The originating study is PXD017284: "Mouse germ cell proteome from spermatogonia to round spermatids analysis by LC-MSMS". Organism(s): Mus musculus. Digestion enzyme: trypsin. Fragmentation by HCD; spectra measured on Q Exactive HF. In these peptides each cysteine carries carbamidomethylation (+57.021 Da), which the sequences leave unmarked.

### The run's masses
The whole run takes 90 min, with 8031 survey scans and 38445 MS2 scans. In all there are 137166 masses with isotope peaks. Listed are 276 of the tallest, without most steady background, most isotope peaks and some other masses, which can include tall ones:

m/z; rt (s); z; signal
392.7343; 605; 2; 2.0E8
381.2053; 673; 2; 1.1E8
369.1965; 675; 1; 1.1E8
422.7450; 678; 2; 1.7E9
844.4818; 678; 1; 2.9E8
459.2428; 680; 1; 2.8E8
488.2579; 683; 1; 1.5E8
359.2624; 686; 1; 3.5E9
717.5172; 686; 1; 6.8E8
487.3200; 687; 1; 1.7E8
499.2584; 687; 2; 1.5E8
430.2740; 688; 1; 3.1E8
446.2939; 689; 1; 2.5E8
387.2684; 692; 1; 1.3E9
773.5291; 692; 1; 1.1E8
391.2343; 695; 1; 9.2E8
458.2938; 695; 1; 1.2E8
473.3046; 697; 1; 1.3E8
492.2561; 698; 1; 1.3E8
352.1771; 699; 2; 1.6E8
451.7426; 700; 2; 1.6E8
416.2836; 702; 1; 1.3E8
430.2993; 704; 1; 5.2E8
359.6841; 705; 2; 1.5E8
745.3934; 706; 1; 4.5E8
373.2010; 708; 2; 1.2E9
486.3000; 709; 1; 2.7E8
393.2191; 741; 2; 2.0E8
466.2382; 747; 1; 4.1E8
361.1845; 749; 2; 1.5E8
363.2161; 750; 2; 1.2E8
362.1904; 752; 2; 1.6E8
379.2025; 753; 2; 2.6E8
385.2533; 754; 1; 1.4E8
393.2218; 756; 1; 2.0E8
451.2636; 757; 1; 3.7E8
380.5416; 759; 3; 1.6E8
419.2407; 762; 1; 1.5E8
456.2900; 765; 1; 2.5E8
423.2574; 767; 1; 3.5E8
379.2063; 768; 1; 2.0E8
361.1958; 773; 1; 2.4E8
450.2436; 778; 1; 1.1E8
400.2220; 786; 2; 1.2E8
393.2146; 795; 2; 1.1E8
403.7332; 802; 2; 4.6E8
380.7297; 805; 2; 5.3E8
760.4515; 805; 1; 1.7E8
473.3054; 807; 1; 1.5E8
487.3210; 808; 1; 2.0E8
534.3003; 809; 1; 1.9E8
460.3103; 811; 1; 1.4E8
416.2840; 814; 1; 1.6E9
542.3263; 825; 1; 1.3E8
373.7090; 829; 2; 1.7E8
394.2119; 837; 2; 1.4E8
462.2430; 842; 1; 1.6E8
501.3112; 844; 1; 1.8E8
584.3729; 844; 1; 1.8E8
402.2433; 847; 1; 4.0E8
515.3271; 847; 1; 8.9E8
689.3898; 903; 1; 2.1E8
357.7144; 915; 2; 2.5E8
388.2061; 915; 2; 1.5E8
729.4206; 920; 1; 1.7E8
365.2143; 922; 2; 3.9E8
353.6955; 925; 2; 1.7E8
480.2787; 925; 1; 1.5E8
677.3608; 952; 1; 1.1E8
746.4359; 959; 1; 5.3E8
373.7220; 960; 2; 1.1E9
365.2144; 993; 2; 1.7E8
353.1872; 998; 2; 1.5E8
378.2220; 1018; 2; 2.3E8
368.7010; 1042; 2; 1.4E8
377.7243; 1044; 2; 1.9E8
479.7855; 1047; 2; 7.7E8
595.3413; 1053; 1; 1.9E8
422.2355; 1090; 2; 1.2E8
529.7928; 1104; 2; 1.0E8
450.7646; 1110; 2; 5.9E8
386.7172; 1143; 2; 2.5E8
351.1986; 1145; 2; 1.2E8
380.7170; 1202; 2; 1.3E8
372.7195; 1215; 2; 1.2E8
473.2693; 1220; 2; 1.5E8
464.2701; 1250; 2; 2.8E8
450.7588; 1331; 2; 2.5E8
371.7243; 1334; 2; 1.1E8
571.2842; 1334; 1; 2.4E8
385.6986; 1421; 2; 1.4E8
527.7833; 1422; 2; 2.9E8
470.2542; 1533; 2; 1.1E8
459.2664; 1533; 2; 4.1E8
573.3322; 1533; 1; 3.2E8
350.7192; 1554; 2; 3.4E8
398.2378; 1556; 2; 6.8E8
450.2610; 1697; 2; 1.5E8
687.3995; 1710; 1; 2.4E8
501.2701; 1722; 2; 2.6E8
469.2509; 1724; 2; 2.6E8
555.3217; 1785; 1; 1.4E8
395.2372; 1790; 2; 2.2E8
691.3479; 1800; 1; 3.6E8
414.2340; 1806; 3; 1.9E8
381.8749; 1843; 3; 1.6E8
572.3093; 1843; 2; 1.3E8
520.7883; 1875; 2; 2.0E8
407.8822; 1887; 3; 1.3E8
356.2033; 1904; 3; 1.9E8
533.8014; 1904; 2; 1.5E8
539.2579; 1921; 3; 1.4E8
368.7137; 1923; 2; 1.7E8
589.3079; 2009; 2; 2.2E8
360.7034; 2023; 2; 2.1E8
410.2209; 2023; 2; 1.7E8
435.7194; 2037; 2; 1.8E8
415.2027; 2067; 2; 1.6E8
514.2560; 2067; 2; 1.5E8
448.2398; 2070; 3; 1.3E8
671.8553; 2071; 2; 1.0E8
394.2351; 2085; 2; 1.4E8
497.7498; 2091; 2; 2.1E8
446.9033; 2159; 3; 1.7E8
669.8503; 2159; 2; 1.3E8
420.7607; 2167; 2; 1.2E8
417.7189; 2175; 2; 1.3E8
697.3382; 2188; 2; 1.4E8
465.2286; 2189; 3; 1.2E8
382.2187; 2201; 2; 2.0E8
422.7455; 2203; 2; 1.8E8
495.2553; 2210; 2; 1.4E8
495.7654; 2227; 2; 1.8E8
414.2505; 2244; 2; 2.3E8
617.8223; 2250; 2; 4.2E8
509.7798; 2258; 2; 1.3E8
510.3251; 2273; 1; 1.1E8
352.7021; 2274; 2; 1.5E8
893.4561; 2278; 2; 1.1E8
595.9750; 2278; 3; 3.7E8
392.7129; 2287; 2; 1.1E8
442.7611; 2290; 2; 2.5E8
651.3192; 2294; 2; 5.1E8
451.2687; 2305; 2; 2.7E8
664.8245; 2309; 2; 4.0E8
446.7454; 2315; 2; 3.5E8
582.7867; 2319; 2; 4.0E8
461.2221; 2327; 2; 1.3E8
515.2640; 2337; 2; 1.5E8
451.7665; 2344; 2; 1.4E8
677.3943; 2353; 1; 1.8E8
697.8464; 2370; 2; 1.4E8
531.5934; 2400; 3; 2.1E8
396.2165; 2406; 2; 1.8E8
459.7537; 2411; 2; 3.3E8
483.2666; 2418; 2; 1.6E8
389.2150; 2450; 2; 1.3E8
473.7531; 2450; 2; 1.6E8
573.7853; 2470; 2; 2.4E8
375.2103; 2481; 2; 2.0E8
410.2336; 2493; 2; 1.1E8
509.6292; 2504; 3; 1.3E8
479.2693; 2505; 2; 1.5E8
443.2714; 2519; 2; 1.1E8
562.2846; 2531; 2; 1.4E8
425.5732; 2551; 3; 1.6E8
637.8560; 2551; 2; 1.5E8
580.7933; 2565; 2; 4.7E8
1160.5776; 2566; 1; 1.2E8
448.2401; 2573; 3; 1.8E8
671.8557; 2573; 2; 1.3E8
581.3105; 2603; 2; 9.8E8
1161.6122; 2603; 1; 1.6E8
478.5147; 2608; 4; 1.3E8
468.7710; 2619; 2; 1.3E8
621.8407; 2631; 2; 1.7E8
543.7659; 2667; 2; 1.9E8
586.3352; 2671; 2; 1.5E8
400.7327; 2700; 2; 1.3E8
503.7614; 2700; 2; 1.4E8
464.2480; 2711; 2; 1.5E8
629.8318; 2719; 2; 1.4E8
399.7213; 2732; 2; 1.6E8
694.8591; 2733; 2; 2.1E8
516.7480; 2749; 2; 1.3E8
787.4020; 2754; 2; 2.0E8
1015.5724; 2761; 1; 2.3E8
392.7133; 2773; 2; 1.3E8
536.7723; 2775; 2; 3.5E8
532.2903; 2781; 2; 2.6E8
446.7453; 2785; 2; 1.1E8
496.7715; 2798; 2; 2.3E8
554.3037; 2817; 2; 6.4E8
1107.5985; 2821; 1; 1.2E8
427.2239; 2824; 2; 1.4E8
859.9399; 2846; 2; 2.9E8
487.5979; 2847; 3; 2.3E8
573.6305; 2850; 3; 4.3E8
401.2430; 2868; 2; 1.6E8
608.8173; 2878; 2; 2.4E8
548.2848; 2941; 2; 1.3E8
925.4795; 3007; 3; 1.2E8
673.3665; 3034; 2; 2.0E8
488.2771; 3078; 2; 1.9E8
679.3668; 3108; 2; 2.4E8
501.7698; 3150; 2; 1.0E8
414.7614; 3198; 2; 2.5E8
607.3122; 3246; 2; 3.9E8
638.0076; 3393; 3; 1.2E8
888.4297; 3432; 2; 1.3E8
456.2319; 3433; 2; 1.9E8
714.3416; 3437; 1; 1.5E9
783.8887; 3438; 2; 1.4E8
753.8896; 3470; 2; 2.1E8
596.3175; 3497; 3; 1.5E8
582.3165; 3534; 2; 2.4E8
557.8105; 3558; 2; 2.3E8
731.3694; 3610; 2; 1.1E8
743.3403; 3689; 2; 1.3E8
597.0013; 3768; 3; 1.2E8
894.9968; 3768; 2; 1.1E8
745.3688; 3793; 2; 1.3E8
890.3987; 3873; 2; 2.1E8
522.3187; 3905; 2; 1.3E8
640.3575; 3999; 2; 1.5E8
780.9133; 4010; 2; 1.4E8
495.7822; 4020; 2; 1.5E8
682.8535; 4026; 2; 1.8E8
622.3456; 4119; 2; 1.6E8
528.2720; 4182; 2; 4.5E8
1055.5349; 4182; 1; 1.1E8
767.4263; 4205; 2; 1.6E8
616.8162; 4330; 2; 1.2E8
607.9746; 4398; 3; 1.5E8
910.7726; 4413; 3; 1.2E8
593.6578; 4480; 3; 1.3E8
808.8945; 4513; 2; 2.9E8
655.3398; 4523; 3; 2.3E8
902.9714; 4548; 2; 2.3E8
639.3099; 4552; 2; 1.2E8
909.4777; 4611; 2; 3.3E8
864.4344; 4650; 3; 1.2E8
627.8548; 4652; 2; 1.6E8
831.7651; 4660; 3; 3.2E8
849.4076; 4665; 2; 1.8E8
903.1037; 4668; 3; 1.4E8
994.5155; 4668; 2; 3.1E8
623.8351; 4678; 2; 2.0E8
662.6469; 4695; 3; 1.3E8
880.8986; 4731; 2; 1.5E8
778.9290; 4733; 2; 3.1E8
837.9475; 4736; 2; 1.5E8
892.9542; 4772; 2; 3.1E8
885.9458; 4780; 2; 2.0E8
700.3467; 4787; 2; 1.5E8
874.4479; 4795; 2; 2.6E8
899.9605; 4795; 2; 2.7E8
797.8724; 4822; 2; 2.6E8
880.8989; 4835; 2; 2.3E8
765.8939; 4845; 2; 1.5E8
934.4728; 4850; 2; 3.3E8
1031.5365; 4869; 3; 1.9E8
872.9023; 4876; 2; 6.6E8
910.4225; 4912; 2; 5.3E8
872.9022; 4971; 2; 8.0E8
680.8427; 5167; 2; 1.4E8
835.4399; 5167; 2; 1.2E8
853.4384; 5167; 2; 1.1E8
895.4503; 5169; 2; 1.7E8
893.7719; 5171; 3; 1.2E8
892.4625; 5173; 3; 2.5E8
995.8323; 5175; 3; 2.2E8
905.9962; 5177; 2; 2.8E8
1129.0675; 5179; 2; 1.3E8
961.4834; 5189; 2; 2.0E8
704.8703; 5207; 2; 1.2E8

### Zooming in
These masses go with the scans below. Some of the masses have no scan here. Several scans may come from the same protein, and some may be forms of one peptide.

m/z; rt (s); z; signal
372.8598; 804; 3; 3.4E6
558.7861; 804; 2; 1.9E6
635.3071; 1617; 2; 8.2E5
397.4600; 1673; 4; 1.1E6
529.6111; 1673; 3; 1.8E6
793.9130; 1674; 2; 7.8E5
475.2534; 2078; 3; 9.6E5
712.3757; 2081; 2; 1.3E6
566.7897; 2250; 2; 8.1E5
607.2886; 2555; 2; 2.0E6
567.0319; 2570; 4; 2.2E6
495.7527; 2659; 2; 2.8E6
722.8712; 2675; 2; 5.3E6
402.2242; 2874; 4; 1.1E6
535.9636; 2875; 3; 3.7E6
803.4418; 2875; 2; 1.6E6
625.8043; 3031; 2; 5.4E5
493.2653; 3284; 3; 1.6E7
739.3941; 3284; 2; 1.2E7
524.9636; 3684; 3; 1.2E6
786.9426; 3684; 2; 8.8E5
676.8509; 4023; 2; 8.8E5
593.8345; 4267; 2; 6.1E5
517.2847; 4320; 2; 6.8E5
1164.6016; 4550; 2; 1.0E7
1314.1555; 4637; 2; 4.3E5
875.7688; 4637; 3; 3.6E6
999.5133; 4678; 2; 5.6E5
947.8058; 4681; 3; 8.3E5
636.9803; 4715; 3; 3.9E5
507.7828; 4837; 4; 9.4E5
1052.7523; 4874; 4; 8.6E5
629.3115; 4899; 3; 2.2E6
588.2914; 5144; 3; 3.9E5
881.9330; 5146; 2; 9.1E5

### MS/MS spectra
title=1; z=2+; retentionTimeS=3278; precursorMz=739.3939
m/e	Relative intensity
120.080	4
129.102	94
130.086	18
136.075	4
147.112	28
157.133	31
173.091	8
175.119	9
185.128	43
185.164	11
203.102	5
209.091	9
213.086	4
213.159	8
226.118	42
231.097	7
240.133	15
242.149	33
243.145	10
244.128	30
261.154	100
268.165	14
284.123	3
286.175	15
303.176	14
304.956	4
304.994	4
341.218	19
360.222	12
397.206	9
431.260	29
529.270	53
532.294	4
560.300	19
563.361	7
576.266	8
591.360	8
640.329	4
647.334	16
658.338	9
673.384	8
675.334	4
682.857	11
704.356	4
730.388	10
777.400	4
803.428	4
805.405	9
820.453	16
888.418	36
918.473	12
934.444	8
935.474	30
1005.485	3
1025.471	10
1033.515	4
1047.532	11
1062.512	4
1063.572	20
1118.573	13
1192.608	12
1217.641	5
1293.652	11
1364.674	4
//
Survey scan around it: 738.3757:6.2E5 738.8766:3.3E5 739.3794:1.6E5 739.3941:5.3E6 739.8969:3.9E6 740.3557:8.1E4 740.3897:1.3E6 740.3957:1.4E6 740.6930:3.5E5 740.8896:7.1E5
Fragment assignments:
147.112: y1
261.154: y2
360.222: y3
431.260: y4
560.300: y5
673.384: y6
820.453: y7
935.474: y8
1063.572: y9
532.294: y9^2
1192.608: y10
1293.652: y11
647.334: y11^2
682.857: y12^2
185.128: b2
286.175: b3
658.338: b6
805.405: b7
1047.532: b9
1118.573: b10
1217.641: b11
129.102: y1-H2O
130.086: y1-NH3
243.145: y2-H2O
244.128: y2-NH3
803.428: y7-NH3
268.165: b3-H2O
397.206: b4-H2O
640.329: b6-H2O
157.133: a2
730.388: prec-H2O^2
173.091: int(AT)
203.102: int(TE-CO)
213.086: int(TE-H2O)
231.097: int(TE)
120.080: F immonium
Plausible peptides:
1. IATEKDFLEAVNK: 99%
Probable second peptide in the scan: LQVLHPFDPEQR (2+, m/z 739.89): y1 175.119, b2 242.149, y2 303.176, b3 341.218, y4 529.270, b5 591.360, y7 888.418, y8 1025.471

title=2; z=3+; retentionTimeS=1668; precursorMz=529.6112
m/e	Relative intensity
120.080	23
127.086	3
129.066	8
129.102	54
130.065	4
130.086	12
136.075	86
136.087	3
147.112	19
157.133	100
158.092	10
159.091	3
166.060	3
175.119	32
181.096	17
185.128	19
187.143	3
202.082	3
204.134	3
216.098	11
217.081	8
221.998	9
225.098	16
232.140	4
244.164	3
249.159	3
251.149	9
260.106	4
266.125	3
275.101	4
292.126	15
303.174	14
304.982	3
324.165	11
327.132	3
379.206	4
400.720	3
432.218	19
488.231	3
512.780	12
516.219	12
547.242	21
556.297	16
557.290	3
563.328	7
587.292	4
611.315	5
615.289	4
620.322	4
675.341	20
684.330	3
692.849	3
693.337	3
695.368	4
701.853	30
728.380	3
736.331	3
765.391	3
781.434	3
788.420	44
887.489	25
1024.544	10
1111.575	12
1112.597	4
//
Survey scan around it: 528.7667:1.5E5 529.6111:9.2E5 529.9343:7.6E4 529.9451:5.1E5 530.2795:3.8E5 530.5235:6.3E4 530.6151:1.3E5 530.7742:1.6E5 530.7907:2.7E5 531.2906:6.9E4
Fragment assignments:
175.119: y1
232.140: y2
303.174: y3
432.218: y4
547.242: y5
675.341: y6
788.420: y7
887.489: y8
1024.544: y9
512.780: y9^2
1111.575: y10
556.297: y10^2
620.322: y11^2
701.853: y12^2
185.128: b2
158.092: y1-NH3
611.315: y11-H2O^2
692.849: y12-H2O^2
693.337: y12-NH3^2
157.133: a2
129.066: int(AG)
216.098: int(QS)
225.098: int(SH)
292.126: int(YQ)
324.165: int(SHV)
516.219: int(YQSH)
136.075: Y immonium
Plausible peptides:
1. AIYQSHVLKDEAGR: 99%

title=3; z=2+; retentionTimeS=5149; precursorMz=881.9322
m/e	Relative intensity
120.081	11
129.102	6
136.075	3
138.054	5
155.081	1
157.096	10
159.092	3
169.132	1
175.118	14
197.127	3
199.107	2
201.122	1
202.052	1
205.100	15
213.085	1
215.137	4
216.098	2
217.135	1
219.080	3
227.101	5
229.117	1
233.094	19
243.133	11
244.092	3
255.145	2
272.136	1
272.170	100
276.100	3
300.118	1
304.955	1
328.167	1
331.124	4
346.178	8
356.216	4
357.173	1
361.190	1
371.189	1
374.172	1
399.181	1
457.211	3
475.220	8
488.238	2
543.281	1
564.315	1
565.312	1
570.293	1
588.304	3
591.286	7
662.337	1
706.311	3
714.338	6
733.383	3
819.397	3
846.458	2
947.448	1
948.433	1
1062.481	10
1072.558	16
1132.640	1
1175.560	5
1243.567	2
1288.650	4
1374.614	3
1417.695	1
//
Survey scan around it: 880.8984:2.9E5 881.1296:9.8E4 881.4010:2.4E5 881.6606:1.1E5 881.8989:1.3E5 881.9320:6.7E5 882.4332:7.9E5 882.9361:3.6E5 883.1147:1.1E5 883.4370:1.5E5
Fragment assignments:
175.118: y1
272.170: y2
591.286: y5
706.311: y6
819.397: y7
947.448: y8
1062.481: y9
1175.560: y10
1288.650: y11
1417.695: y12
233.094: b2
346.178: b3
475.220: b4
588.304: b5
255.145: y2-NH3
328.167: b3-H2O
457.211: b4-H2O
570.293: b5-H2O
205.100: a2
201.122: int(IN[Deamidated]-CO)
213.085: int(DP)
215.137: int(LE-CO)
216.098: int(N[Deamidated]Q-CO)
229.117: int(IN[Deamidated])
243.133: int(LE)
244.092: int(N[Deamidated]Q)
356.216: int(LEL)
357.173: int(IN[Deamidated]Q)
374.172: int(MLE)
120.081: F immonium
Plausible peptides:
1. TMLELIN[Deamidated]QLDGFDPR: 95%
2. TMLELINQ[Deamidated]LDGFDPR: 5%
Same sequence; the site is what is uncertain.

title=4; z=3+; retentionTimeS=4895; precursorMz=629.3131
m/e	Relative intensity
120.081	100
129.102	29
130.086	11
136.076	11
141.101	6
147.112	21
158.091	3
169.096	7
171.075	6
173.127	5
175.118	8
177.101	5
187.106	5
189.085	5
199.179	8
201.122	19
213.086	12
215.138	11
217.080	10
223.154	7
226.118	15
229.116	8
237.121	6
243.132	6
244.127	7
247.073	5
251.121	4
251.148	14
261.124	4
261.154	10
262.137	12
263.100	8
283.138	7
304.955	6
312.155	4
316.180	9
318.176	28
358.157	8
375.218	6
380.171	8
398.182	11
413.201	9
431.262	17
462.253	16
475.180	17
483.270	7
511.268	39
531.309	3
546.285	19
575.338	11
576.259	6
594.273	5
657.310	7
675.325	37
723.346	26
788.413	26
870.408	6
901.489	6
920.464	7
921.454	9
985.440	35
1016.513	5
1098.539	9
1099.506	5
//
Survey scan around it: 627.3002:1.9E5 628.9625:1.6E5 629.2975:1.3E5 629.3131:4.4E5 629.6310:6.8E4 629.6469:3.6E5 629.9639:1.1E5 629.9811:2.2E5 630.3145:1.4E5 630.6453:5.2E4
Fragment assignments:
147.112: y1
261.154: y2
318.176: y3
431.262: y4
546.285: y5
675.325: y6
788.413: y7
901.489: y8
1016.513: y9
251.148: b2
398.182: b3
511.268: b4
723.346: b6
870.408: b7
985.440: b8
1098.539: b9
129.102: y1-H2O
130.086: y1-NH3
244.127: y2-NH3
657.310: y6-H2O
380.171: b3-H2O
223.154: a2
483.270: a4
201.122: int(DL-CO)
213.086: int(PD)
215.138: int(LE-CO)
229.116: int(DL)
243.132: int(LE)
261.124: int(LM[Oxidation])
263.100: int(DF)
358.157: int(LED)
475.180: int(PDFD)
120.081: F immonium
Plausible peptides:
1. HLM[Oxidation]LPDFDLLEDIGNK: 99%

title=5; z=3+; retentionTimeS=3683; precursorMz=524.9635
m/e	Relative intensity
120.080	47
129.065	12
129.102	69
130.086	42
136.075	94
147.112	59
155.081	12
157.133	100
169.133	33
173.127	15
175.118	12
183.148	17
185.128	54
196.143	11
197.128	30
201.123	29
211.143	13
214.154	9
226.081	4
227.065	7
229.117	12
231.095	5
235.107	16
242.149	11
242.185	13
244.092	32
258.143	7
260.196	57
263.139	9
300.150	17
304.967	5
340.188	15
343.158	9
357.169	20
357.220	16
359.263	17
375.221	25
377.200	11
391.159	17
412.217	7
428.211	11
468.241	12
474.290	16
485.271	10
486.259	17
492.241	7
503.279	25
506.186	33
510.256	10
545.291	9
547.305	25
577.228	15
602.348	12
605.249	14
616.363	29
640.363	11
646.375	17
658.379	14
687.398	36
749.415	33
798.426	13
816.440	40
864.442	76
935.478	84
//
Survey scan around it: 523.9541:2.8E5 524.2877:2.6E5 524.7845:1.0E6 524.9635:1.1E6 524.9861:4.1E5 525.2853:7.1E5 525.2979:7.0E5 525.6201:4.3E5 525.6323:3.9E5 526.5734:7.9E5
Fragment assignments:
147.112: y1
260.196: y2
375.221: y3
503.279: y4
616.363: y5
687.398: y6
816.440: y7
242.185: b2
658.379: b6
129.102: y1-H2O
130.086: y1-NH3
485.271: y4-H2O
486.259: y4-NH3
798.426: y7-H2O
340.188: b3-NH3
640.363: b6-H2O
428.211: int(ALQN[Deamidated])
Plausible peptides:
1. IKDLSTVEALQN[Deamidated]LK: 99%

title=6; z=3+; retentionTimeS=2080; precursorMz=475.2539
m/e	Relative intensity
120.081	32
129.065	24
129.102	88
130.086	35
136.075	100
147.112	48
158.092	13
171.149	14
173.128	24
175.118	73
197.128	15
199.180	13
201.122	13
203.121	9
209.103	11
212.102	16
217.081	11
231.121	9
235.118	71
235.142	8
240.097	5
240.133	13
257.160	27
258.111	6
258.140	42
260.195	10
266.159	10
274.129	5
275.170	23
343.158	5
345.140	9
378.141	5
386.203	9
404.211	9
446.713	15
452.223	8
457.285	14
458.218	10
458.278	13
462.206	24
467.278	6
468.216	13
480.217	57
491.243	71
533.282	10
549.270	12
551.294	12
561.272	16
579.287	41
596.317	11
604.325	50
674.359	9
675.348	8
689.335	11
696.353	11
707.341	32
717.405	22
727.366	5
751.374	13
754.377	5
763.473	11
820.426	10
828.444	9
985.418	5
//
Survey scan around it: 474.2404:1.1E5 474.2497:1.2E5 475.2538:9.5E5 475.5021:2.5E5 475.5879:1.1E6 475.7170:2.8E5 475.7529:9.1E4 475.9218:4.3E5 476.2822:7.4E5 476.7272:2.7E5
Fragment assignments:
147.112: y1
275.170: y2
404.211: y3
491.243: y4
604.325: y5
717.405: y6
235.118: b2
212.102: b4^2
480.217: b5
579.287: b6
707.341: b7
820.426: b8
129.102: y1-H2O
130.086: y1-NH3
257.160: y2-H2O
258.140: y2-NH3
386.203: y3-H2O
828.444: y7-NH3
462.206: b5-H2O
561.272: b6-H2O
689.335: b7-H2O
452.223: a5
551.294: a6
173.128: int(LS-CO)
201.122: int(LS)
217.081: int(SE)
343.158: int(PSTG)
345.140: int(SEQ)
Plausible peptides:
1. HPSTGVQLLSEQK: 99%

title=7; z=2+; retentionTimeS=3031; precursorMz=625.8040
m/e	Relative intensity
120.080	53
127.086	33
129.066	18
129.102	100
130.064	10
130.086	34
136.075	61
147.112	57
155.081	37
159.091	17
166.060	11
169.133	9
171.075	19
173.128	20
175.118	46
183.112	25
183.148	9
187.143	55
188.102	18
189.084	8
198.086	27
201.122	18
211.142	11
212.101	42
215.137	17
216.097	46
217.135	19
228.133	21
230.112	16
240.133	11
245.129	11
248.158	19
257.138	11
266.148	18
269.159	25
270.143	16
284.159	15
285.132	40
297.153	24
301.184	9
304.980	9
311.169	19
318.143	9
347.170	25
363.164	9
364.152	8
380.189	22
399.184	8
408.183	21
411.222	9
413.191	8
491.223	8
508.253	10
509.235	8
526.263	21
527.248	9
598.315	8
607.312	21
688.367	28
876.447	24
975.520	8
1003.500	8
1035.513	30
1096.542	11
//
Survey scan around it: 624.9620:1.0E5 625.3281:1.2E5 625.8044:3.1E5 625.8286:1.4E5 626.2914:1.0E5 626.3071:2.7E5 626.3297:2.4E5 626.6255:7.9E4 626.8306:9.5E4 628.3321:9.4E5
Fragment assignments: none made
Plausible peptides: unassigned

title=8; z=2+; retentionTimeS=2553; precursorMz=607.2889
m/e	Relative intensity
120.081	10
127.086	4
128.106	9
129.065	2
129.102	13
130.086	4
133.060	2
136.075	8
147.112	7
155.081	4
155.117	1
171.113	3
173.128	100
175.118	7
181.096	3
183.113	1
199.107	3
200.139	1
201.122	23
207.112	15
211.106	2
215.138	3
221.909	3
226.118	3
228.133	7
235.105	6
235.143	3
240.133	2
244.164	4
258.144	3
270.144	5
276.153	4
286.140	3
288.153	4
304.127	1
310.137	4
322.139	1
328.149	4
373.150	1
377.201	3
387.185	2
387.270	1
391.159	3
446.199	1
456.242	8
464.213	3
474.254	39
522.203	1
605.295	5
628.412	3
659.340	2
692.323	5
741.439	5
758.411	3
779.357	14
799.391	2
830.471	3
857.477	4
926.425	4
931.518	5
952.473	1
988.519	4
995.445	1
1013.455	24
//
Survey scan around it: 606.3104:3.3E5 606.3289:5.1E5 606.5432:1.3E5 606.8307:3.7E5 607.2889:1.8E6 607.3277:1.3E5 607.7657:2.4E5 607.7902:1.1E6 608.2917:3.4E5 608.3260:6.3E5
Fragment assignments:
147.112: y1
276.153: y2
377.201: y3
474.254: y4
605.295: y5
692.323: y6
779.357: y7
926.425: y8
1013.455: y9
201.122: b2
288.153: b3
129.102: y1-H2O
130.086: y1-NH3
258.144: y2-H2O
456.242: y4-H2O
995.445: y9-H2O
183.113: b2-H2O
270.144: b3-H2O
173.128: a2
171.113: int(PT-CO)
181.096: int(PT-H2O)
199.107: int(PT)
207.112: int(SF-CO)
235.105: int(SF)
304.127: int(SFS-H2O)
310.137: int(PTE-H2O)
322.139: int(SFS)
328.149: int(PTE)
120.081: F immonium
Plausible peptides:
1. TVSFSSMPTEK: 99%

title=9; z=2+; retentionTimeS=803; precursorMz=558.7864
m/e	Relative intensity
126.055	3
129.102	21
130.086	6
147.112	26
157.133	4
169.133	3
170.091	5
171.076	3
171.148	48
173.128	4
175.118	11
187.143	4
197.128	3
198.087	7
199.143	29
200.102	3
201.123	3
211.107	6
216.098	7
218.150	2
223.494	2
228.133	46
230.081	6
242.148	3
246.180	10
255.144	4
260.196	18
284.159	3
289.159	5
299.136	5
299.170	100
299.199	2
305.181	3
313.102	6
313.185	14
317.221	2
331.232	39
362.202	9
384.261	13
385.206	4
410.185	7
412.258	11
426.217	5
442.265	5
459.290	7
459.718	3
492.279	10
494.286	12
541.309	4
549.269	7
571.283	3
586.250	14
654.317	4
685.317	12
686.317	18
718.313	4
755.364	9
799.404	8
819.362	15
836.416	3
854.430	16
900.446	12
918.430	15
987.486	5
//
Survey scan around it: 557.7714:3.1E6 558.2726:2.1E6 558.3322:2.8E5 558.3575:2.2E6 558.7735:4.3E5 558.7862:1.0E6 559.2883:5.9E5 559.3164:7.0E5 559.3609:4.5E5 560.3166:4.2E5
Fragment assignments:
147.112: y1
218.150: y2
305.181: y3
571.283: y5
718.313: y6
819.362: y7
410.185: y7^2
918.430: y8
459.718: y8^2
199.143: b2
129.102: y1-H2O
130.086: y1-NH3
201.123: y2-NH3
654.317: y6-CH4SO
755.364: y7-CH4SO
854.430: y8-CH4SO
171.148: a2
Plausible peptides:
1. VVVTM[Oxidation]EHSAK: 99%

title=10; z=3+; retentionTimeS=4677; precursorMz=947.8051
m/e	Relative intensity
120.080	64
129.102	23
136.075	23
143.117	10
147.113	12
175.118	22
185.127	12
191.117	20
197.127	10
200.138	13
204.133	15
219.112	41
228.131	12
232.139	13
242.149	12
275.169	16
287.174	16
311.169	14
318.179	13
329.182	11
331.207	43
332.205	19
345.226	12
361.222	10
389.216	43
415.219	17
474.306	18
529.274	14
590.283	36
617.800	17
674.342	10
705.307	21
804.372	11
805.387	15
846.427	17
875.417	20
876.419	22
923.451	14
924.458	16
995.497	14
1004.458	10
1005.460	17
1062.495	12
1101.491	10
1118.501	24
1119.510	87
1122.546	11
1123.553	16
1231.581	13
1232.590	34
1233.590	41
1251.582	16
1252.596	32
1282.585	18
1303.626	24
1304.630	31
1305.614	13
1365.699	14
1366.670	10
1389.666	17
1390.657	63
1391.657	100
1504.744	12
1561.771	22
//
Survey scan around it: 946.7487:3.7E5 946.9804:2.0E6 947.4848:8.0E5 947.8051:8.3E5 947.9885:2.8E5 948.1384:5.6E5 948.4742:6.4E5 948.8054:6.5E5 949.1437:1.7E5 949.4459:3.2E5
Fragment assignments:
147.113: y1
204.133: y2
275.169: y3
287.174: y6^2
846.427: y9
1062.495: y11
1119.510: y12
1282.585: y13
228.131: b2
617.800: b11^2
674.342: b12^2
129.102: y1-H2O
1101.491: y12-H2O
200.138: a2
242.149: int(LAG)
120.080: F immonium
136.075: Y immonium
Plausible peptides:
1. QVFSESKDEIALVLYGTDGTDNALAGK: 90%

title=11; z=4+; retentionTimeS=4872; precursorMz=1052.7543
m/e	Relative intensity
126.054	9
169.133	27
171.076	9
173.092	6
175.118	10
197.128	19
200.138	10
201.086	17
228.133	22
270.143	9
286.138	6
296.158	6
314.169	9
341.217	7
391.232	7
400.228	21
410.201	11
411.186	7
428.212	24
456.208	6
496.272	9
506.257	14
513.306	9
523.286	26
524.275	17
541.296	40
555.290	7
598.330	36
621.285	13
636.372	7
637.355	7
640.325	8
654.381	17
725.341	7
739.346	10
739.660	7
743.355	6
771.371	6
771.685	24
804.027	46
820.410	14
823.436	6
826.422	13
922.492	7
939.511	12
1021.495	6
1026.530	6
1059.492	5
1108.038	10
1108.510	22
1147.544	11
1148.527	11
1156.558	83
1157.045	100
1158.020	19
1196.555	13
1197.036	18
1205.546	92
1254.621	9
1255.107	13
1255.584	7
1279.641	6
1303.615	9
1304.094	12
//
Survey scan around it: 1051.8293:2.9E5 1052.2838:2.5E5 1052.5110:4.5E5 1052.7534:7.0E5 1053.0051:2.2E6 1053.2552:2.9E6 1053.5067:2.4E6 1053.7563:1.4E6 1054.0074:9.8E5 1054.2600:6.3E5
Fragment assignments:
175.118: y1
400.228: y3
598.330: y5
771.685: y20^3
1205.546: y21^2
804.027: y21^3
1303.615: y23^2
201.086: b2
314.169: b3
428.212: b4
541.296: b5
654.381: b6
826.422: b8
939.511: b9
1026.530: b10
1059.492: y19-H3PO4^2
1108.038: y20-H3PO4^2
1156.558: y21-H3PO4^2
1197.036: y21-NH3^2
1254.621: y23-H3PO4^2
296.158: b3-H2O
410.201: b4-H2O
411.186: b4-NH3
523.286: b5-H2O
524.275: b5-NH3
636.372: b6-H2O
637.355: b6-NH3
922.492: b9-NH3
173.092: a2
169.133: int(PV-CO)
197.128: int(PV)
200.138: int(LN-CO)
228.133: int(LN)
286.138: int(IGD)
341.217: int(LNI)
391.232: int(PVPP)
506.257: int(PPPVD)
621.285: int(PPPVDD)
Plausible peptides:
1. EALNIIGDISTSTVSTPVPPPVDDTWLQNTSGHS[Phospho]PTPQR: 50%
2. EALNIIGDISTSTVSTPVPPPVDDTWLQNTS[Phospho]GHSPTPQR: 15%
3. EALNIIGDISTSTVSTPVPPPVDDTWLQNT[Phospho]SGHSPTPQR: 5%
4. something else: 30%
Same sequence; the site is what is uncertain.

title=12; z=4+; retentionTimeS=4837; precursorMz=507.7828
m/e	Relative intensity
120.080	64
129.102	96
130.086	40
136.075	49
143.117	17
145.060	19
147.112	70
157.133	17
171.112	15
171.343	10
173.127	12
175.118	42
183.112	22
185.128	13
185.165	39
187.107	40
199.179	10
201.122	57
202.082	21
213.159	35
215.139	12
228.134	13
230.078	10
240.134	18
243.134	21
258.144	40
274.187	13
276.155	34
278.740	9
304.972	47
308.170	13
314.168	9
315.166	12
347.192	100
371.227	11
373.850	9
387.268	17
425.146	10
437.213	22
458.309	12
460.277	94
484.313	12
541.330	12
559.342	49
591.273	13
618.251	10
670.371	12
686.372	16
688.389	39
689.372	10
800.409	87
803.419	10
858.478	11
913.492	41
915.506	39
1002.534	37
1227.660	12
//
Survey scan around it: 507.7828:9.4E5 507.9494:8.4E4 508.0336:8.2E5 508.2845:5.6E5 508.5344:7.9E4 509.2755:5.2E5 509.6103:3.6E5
Fragment assignments:
147.112: y1
276.155: y2
347.192: y3
460.277: y4
559.342: y5
688.389: y6
858.478: y8
915.506: y9
1002.534: y10
371.227: b3
484.313: b4
686.372: b6
800.409: b7
913.492: b8
1227.660: b12
129.102: y1-H2O
130.086: y1-NH3
258.144: y2-H2O
541.330: y5-H2O
670.371: y6-H2O
143.117: int(GL-CO)
145.060: int(SG)
157.133: int(LA-CO)
171.112: int(GL)
173.127: int(LS-CO)
183.112: int(LS-H2O)
185.128: int(LA)
185.165: int(VL-CO)
201.122: int(LS)
202.082: int(SGG)
213.159: int(VL)
215.139: int(LE-CO)
228.134: int(NI)
230.078: int(DN)
243.134: int(LE)
314.168: int(LAE)
315.166: int(ISGG)
Plausible peptides:
1. KLELSDNIISGGLEVLAEK: 99%

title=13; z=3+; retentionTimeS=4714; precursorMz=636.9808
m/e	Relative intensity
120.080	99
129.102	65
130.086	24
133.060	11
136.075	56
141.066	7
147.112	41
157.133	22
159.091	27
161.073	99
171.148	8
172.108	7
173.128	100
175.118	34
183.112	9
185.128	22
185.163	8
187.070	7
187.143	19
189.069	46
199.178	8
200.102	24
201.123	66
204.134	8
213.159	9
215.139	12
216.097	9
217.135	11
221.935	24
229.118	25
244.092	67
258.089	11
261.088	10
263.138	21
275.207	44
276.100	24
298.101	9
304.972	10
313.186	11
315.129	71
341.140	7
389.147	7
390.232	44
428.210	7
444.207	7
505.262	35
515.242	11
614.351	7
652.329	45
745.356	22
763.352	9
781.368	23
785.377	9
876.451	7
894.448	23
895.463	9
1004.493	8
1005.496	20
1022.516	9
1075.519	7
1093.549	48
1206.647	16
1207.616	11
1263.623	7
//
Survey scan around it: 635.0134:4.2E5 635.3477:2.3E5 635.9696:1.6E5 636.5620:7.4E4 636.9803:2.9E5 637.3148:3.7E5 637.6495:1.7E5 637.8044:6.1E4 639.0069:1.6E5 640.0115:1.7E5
Fragment assignments:
147.112: y1
275.207: y2
390.232: y3
505.262: y4
652.329: y5
781.368: y6
894.448: y7
1022.516: y8
1093.549: y9
1206.647: y10
189.069: b2
276.100: b3
129.102: y1-H2O
130.086: y1-NH3
763.352: y6-H2O
876.451: y7-H2O
1004.493: y8-H2O
1005.496: y8-NH3
258.089: b3-H2O
161.073: a2
157.133: int(AL-CO)
172.108: int(QA-CO)
173.128: int(SI-CO)
183.112: int(SI-H2O)
185.128: int(AL)
200.102: int(QA)
201.123: int(SI)
216.097: int(DQ-CO)
229.118: int(ID)
244.092: int(DQ)
313.186: int(QAL)
315.129: int(DQA)
428.210: int(IDQA)
444.207: int(SIDQ)
120.080: F immonium
Plausible peptides:
1. GMSIDQALAQLEFN[Deamidated]DKK: 99%

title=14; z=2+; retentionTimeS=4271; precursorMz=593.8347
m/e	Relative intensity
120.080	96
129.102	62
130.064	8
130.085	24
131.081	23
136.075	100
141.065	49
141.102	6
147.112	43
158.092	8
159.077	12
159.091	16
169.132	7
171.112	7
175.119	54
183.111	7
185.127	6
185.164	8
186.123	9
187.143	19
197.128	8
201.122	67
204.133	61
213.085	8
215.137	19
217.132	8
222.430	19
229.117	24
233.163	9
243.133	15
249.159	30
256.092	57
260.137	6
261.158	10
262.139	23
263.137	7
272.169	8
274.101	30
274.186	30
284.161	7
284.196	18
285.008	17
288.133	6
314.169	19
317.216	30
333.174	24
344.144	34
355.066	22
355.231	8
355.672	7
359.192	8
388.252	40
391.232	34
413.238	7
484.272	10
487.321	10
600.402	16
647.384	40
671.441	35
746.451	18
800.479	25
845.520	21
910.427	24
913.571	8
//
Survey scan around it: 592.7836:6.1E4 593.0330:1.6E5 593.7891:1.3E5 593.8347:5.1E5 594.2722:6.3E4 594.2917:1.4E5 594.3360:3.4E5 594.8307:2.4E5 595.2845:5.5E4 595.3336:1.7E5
Fragment assignments:
147.112: y1
204.133: y2
317.216: y3
388.252: y4
487.321: y5
600.402: y6
671.441: y7
800.479: y8
913.571: y9
159.077: b2
274.101: b3
129.102: y1-H2O
130.085: y1-NH3
186.123: y2-H2O
141.065: b2-H2O
256.092: b3-H2O
131.081: a2
284.196: int(ALV)
314.169: int(LEA)
355.231: int(ALVA)
413.238: int(EALV)
Plausible peptides:
1. GTDLEALVAIGK: 99%

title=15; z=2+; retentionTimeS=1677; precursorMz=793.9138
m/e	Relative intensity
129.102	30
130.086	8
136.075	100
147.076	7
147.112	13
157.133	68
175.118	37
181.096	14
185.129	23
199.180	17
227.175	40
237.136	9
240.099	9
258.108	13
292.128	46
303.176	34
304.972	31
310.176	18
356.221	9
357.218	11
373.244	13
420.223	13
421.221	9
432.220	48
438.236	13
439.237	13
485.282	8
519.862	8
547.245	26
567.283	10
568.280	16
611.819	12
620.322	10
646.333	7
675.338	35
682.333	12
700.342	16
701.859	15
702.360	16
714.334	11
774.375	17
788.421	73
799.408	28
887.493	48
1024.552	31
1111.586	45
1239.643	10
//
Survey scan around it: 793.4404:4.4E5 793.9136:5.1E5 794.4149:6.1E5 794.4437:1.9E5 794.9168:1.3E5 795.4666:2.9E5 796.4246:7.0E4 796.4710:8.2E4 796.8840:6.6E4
Same neutral mass as scan 2, at another charge and at about the same time. The peaks in common include that scan's y5, y6, y7, y8, y9, y10, y11^2 and y12^2.
Fragment assignments:
175.118: y1
303.176: y3
432.220: y4
547.245: y5
675.338: y6
788.421: y7
887.493: y8
1024.552: y9
1111.586: y10
1239.643: y11
620.322: y11^2
701.859: y12^2
185.129: b2
700.342: b6
799.408: b7
611.819: y11-NH3^2
682.333: b6-H2O
157.133: a2
237.136: int(HV)
240.099: int(EAG-H2O)
258.108: int(EAG)
292.128: int(YQ)
136.075: Y immonium
702.360: y12^2 isotope
Plausible peptides:
1. AIYQSHVLKDEAGR: 99%

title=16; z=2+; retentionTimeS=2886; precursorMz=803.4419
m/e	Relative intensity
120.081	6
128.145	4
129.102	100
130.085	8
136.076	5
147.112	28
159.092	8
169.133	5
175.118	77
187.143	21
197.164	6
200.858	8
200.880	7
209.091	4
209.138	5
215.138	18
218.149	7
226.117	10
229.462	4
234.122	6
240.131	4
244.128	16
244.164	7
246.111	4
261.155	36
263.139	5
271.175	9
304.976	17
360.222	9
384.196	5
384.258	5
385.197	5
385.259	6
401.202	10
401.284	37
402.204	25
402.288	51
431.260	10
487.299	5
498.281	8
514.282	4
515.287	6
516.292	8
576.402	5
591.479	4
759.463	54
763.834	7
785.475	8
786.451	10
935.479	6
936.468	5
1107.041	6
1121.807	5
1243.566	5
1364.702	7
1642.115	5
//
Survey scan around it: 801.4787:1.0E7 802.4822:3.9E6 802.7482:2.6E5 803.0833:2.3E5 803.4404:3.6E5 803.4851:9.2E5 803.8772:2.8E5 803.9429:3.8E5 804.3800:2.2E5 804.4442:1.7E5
Relative to scan 1, this peptide measures about 128.10 Da heavier. The peaks in common include scan 1's y1, y2, y3, y4 and y8.
Fragment assignments:
147.112: y1
261.155: y2
360.222: y3
431.260: y4
935.479: y8
1364.702: y12
129.102: y1-H2O
130.085: y1-NH3
244.128: y2-NH3
515.287: b9-NH3^2
120.081: F immonium
Plausible peptides:
1. KIATEKDFLEAVNK: 99%

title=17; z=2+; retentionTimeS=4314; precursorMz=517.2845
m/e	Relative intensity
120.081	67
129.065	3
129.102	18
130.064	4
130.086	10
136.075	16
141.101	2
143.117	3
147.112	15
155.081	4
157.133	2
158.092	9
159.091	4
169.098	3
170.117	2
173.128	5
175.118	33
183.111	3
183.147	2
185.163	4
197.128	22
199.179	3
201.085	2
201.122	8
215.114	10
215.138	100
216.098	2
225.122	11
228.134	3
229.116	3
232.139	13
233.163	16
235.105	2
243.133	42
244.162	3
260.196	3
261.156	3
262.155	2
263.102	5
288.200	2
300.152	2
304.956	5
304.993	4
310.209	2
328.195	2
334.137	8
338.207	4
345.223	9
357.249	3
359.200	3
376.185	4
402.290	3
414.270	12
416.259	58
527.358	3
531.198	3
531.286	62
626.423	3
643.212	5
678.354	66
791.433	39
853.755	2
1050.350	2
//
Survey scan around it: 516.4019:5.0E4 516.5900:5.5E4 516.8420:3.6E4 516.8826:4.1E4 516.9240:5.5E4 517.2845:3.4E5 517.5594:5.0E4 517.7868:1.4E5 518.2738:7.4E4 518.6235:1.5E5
Fragment assignments:
175.118: y1
232.139: y2
345.223: y3
416.259: y4
531.286: y5
678.354: y6
791.433: y7
243.133: b2
158.092: y1-NH3
215.114: y2-NH3
328.195: y3-NH3
225.122: b2-H2O
338.207: b3-H2O
215.138: a2
235.105: int(FD-CO)
263.102: int(FD)
300.152: int(DAI)
334.137: int(FDA)
376.185: int(LFD)
120.081: F immonium
Plausible peptides:
1. ELLFDAIGR: 99%

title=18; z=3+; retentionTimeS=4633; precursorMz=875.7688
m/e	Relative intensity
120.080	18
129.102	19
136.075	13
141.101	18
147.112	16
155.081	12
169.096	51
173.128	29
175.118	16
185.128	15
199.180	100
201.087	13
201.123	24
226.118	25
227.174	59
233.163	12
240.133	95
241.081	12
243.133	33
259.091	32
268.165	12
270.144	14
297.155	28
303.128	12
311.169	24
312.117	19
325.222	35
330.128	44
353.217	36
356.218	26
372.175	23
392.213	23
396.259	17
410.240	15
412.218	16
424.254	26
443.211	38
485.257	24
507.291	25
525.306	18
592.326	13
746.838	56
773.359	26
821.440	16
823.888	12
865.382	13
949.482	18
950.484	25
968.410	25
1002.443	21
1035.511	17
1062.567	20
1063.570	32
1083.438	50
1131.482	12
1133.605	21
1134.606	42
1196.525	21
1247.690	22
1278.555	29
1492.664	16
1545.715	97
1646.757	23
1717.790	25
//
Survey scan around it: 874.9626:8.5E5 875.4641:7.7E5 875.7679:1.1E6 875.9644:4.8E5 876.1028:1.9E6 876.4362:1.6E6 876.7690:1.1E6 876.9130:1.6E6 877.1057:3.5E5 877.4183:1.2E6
Fragment assignments:
147.112: y1
865.382: y7
1002.443: y8
1131.482: y9
1278.555: y10
1545.715: y13
773.359: y13^2
1646.757: y14
823.888: y14^2
1717.790: y15
1035.511: y19^2
227.174: b2
356.218: b3
485.257: b4
129.102: y1-H2O
1062.567: b11-H2O
199.180: a2
240.133: int(APA)
268.165: int(PAV)
270.144: int(ATP)
311.169: int(APAA)
312.117: int(EEA-H2O)
330.128: int(EEA)
353.217: int(PAAI)
372.175: int(IEE)
424.254: int(PAAIA)
443.211: int(IEEA)
120.080: F immonium
Plausible peptides:
1. IIEEAPAAIATPAVFEHMEQCAVK: 99%

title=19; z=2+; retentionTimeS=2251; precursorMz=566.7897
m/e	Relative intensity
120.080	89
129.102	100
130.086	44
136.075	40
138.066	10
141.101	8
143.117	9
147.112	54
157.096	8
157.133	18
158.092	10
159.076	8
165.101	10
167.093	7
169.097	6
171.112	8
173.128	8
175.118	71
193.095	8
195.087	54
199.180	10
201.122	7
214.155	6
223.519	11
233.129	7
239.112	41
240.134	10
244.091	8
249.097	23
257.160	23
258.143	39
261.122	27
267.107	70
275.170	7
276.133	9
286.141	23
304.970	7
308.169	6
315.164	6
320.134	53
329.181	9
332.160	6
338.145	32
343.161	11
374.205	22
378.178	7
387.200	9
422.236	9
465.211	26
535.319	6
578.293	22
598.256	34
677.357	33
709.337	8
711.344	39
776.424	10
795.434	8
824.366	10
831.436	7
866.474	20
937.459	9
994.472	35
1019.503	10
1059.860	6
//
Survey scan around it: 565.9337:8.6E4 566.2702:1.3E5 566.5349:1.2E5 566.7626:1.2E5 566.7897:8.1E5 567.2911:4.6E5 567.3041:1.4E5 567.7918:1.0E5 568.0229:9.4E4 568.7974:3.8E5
Fragment assignments:
147.112: y1
275.170: y2
422.236: y3
535.319: y4
795.434: y6
866.474: y7
267.107: b2
338.145: b3
598.256: b5
711.344: b6
129.102: y1-H2O
130.086: y1-NH3
257.160: y2-H2O
258.143: y2-NH3
249.097: b2-H2O
320.134: b3-H2O
239.112: a2
141.101: int(AP-CO)
169.097: int(AP)
233.129: int(PY-CO)
261.122: int(PY)
276.133: int(FQ)
332.160: int(APY)
374.205: int(PYL)
120.080: F immonium
136.075: Y immonium
Plausible peptides:
1. HEAPYLFQK: 99%

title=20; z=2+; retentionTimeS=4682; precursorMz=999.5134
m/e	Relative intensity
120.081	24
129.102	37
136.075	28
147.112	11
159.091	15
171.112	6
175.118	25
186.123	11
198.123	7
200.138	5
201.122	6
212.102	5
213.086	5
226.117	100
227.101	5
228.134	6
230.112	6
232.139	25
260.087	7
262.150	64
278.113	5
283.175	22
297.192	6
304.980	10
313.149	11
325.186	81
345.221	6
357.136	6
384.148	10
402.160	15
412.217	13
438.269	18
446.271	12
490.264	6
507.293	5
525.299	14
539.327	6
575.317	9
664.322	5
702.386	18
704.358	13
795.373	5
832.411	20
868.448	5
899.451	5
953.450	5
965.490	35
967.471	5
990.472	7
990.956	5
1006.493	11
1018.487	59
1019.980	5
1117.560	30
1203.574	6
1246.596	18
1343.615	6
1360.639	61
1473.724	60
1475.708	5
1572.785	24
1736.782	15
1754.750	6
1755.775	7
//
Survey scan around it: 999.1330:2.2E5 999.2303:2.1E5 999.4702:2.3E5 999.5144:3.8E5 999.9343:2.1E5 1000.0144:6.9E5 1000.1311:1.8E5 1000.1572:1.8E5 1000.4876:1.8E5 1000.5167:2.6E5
Fragment assignments:
175.118: y1
232.139: y2
345.221: y3
446.271: y4
575.317: y5
704.358: y6
832.411: y7
1018.487: y8
1117.560: y9
1246.596: y10
1360.639: y11
1473.724: y12
1572.785: y13
899.451: y15^2
201.122: b2
525.299: b5
1343.615: y11-NH3
507.293: b5-H2O
313.149: int(SPQ)
325.186: int(PQV)
412.217: int(SPQV)
438.269: int(PQVI)
159.091: W immonium
Plausible peptides:
1. LSPQVINEVWQEETIGR: 99%

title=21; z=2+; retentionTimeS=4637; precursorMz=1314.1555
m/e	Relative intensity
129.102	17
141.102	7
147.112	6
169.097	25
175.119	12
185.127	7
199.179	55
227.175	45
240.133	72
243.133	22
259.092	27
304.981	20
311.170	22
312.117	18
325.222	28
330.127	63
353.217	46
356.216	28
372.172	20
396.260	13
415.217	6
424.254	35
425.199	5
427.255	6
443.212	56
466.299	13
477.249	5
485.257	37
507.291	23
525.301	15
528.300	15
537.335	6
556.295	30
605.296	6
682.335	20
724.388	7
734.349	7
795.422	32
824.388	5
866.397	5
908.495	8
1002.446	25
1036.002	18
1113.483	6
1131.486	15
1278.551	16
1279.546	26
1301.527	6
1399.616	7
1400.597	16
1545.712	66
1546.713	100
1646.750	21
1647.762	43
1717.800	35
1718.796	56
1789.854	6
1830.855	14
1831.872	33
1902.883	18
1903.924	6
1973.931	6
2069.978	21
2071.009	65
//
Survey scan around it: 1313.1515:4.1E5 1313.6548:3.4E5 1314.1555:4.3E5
Fragment assignments:
147.112: y1
477.249: y4
605.296: y5
734.349: y6
1002.446: y8
1131.486: y9
1278.551: y10
1545.712: y13
1646.750: y14
1717.800: y15
1830.855: y16
2069.978: y19
227.175: b2
356.216: b3
485.257: b4
556.295: b5
724.388: b7
795.422: b8
908.495: b9
129.102: y1-H2O
1113.483: y9-H2O
199.179: a2
528.300: a5
240.133: int(APA)
311.170: int(APAA)
312.117: int(EEA-H2O)
330.127: int(EEA)
353.217: int(PAAI)
372.172: int(IEE)
424.254: int(PAAIA)
443.212: int(IEEA)
525.301: int(PAAIAT)
1279.546: y10 isotope
1546.713: y13 isotope
1647.762: y14 isotope
1718.796: y15 isotope
1831.872: y16 isotope
Plausible peptides:
1. IIEEAPAAIATPAVFEHMEQCAVK via the M+2 peak: 99%

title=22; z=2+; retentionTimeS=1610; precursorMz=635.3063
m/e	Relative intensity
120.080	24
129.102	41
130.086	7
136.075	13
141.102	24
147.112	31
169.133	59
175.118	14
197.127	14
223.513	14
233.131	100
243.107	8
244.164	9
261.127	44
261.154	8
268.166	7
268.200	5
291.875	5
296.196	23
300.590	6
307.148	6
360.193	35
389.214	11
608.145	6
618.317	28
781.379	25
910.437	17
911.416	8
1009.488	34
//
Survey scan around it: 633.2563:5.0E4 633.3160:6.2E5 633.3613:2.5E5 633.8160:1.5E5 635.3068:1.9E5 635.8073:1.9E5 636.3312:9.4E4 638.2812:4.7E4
Fragment assignments:
147.112: y1
389.214: y3
618.317: y5
781.379: y6
1009.488: y8
261.127: b2
360.193: b3
129.102: y1-H2O
130.086: y1-NH3
197.127: b2-CH4SO
296.196: b3-CH4SO
233.131: a2
243.107: int(QN)
136.075: Y immonium
Plausible peptides:
1. M[Oxidation]LVEYTQNQK: 99%

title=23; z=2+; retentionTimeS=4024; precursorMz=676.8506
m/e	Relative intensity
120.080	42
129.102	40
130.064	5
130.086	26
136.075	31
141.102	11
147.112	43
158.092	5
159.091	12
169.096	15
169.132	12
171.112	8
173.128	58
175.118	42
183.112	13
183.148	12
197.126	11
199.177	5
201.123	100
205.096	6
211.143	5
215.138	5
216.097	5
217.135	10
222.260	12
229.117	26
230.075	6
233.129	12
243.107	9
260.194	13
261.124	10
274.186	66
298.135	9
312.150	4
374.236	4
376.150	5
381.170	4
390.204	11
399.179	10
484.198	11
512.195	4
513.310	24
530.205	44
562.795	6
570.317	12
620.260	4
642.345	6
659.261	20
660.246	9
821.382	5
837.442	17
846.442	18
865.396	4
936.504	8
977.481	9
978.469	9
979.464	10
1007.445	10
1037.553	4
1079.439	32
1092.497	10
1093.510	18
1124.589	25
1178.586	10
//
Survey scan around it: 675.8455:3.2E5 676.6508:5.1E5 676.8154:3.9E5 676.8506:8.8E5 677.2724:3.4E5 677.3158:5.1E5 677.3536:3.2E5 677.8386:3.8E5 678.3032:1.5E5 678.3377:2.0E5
Fragment assignments:
147.112: y1
260.194: y2
374.236: y3
837.442: y7
936.504: y8
1037.553: y9
1124.589: y10
562.795: y10^2
229.117: b2
979.464: b9
1093.510: b10
129.102: y1-H2O
130.086: y1-NH3
298.135: b3-H2O
399.179: b4-H2O
201.123: a2
Plausible peptides:
1. DLSTVEALQNLK + a sodium ion in place of a proton (+21.982 Da) (site open): 90%

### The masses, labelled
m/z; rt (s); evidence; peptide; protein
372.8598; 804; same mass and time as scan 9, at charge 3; VVVTM[Oxidation]EHSAK; Oxct1
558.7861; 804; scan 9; VVVTM[Oxidation]EHSAK; Oxct1
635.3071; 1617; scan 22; M[Oxidation]LVEYTQNQK; Rprd1b
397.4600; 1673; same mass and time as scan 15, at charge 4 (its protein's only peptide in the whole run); AIYQSHVLKDEAGR; Nanos3 (rests on one peptide)
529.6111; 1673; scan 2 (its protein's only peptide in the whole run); AIYQSHVLKDEAGR; Nanos3 (rests on one peptide)
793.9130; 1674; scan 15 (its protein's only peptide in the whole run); AIYQSHVLKDEAGR; Nanos3 (rests on one peptide)
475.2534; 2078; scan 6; HPSTGVQLLSEQK; Depdc5
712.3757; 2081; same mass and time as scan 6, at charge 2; HPSTGVQLLSEQK; Depdc5
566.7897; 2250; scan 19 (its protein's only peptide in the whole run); HEAPYLFQK; Rimklb (rests on one peptide)
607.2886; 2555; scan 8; TVSFSSMPTEK; Plcl2
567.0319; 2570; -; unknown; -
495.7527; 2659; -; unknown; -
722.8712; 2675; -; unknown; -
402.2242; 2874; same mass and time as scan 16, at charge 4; KIATEKDFLEAVNK; Psmc2
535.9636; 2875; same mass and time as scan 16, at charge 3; KIATEKDFLEAVNK; Psmc2
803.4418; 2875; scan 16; KIATEKDFLEAVNK; Psmc2
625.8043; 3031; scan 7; unknown; -
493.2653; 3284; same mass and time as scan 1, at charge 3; IATEKDFLEAVNK; Psmc2
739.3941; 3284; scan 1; IATEKDFLEAVNK; Psmc2
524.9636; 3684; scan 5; IKDLSTVEALQN[Deamidated]LK; Anp32e
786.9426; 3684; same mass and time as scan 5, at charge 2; IKDLSTVEALQN[Deamidated]LK; Anp32e
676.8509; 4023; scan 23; DLSTVEALQNLK and a sodium ion in place of a proton (+21.982 Da), position not fixed by the fragments; Anp32e
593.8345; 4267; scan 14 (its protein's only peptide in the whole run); GTDLEALVAIGK; Nbas (rests on one peptide)
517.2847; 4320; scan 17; ELLFDAIGR; Depdc7
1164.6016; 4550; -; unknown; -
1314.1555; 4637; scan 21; IIEEAPAAIATPAVFEHMEQCAVK via the M+2 peak; Acaca
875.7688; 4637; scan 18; IIEEAPAAIATPAVFEHMEQCAVK; Acaca
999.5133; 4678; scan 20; LSPQVINEVWQEETIGR; Depdc7
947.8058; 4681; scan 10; QVFSESKDEIALVLYGTDGTDNALAGK; Xrcc5
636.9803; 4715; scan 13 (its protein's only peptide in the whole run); GMSIDQALAQLEFN[Deamidated]DKK; Mrpl22 (rests on one peptide)
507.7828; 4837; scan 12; KLELSDNIISGGLEVLAEK; Anp32e
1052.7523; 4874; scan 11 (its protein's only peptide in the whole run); EALNIIGDISTSTVSTPVPPPVDDTWLQNTSGHS[Phospho]PTPQR (uncertain); Dnm2, if the peptide is right (rests on one peptide)
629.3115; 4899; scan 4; HLM[Oxidation]LPDFDLLEDIGNK; Xrcc5
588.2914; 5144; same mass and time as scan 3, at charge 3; TMLELIN[Deamidated]QLDGFDPR (site uncertain); Psmc2
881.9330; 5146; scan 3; TMLELIN[Deamidated]QLDGFDPR (site uncertain); Psmc2

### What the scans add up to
- Scans 1, 3 and 16: 3 peptides of 26S proteasome regulatory subunit 7 (Psmc2, P46471). These scans cover residues 298-312 and 402-415 of its 433 residues.
- Scans 4 and 10: 2 peptides of X-ray repair cross-complementing protein 5 (Xrcc5, P27641). These scans cover residues 45-71 and 82-97 of its 732 residues.
- Scans 5, 12 and 23: 3 peptides of Acidic leucine-rich nuclear phosphoprotein 32 family member E (Anp32e, P97822). These scans cover residues 68-86 and 100-113 of its 260 residues.
- Scans 17 and 20: 2 peptides of DEP domain-containing protein 7 (Depdc7, Q91WS7). These scans cover residues 194-210 and 300-308 of its 511 residues.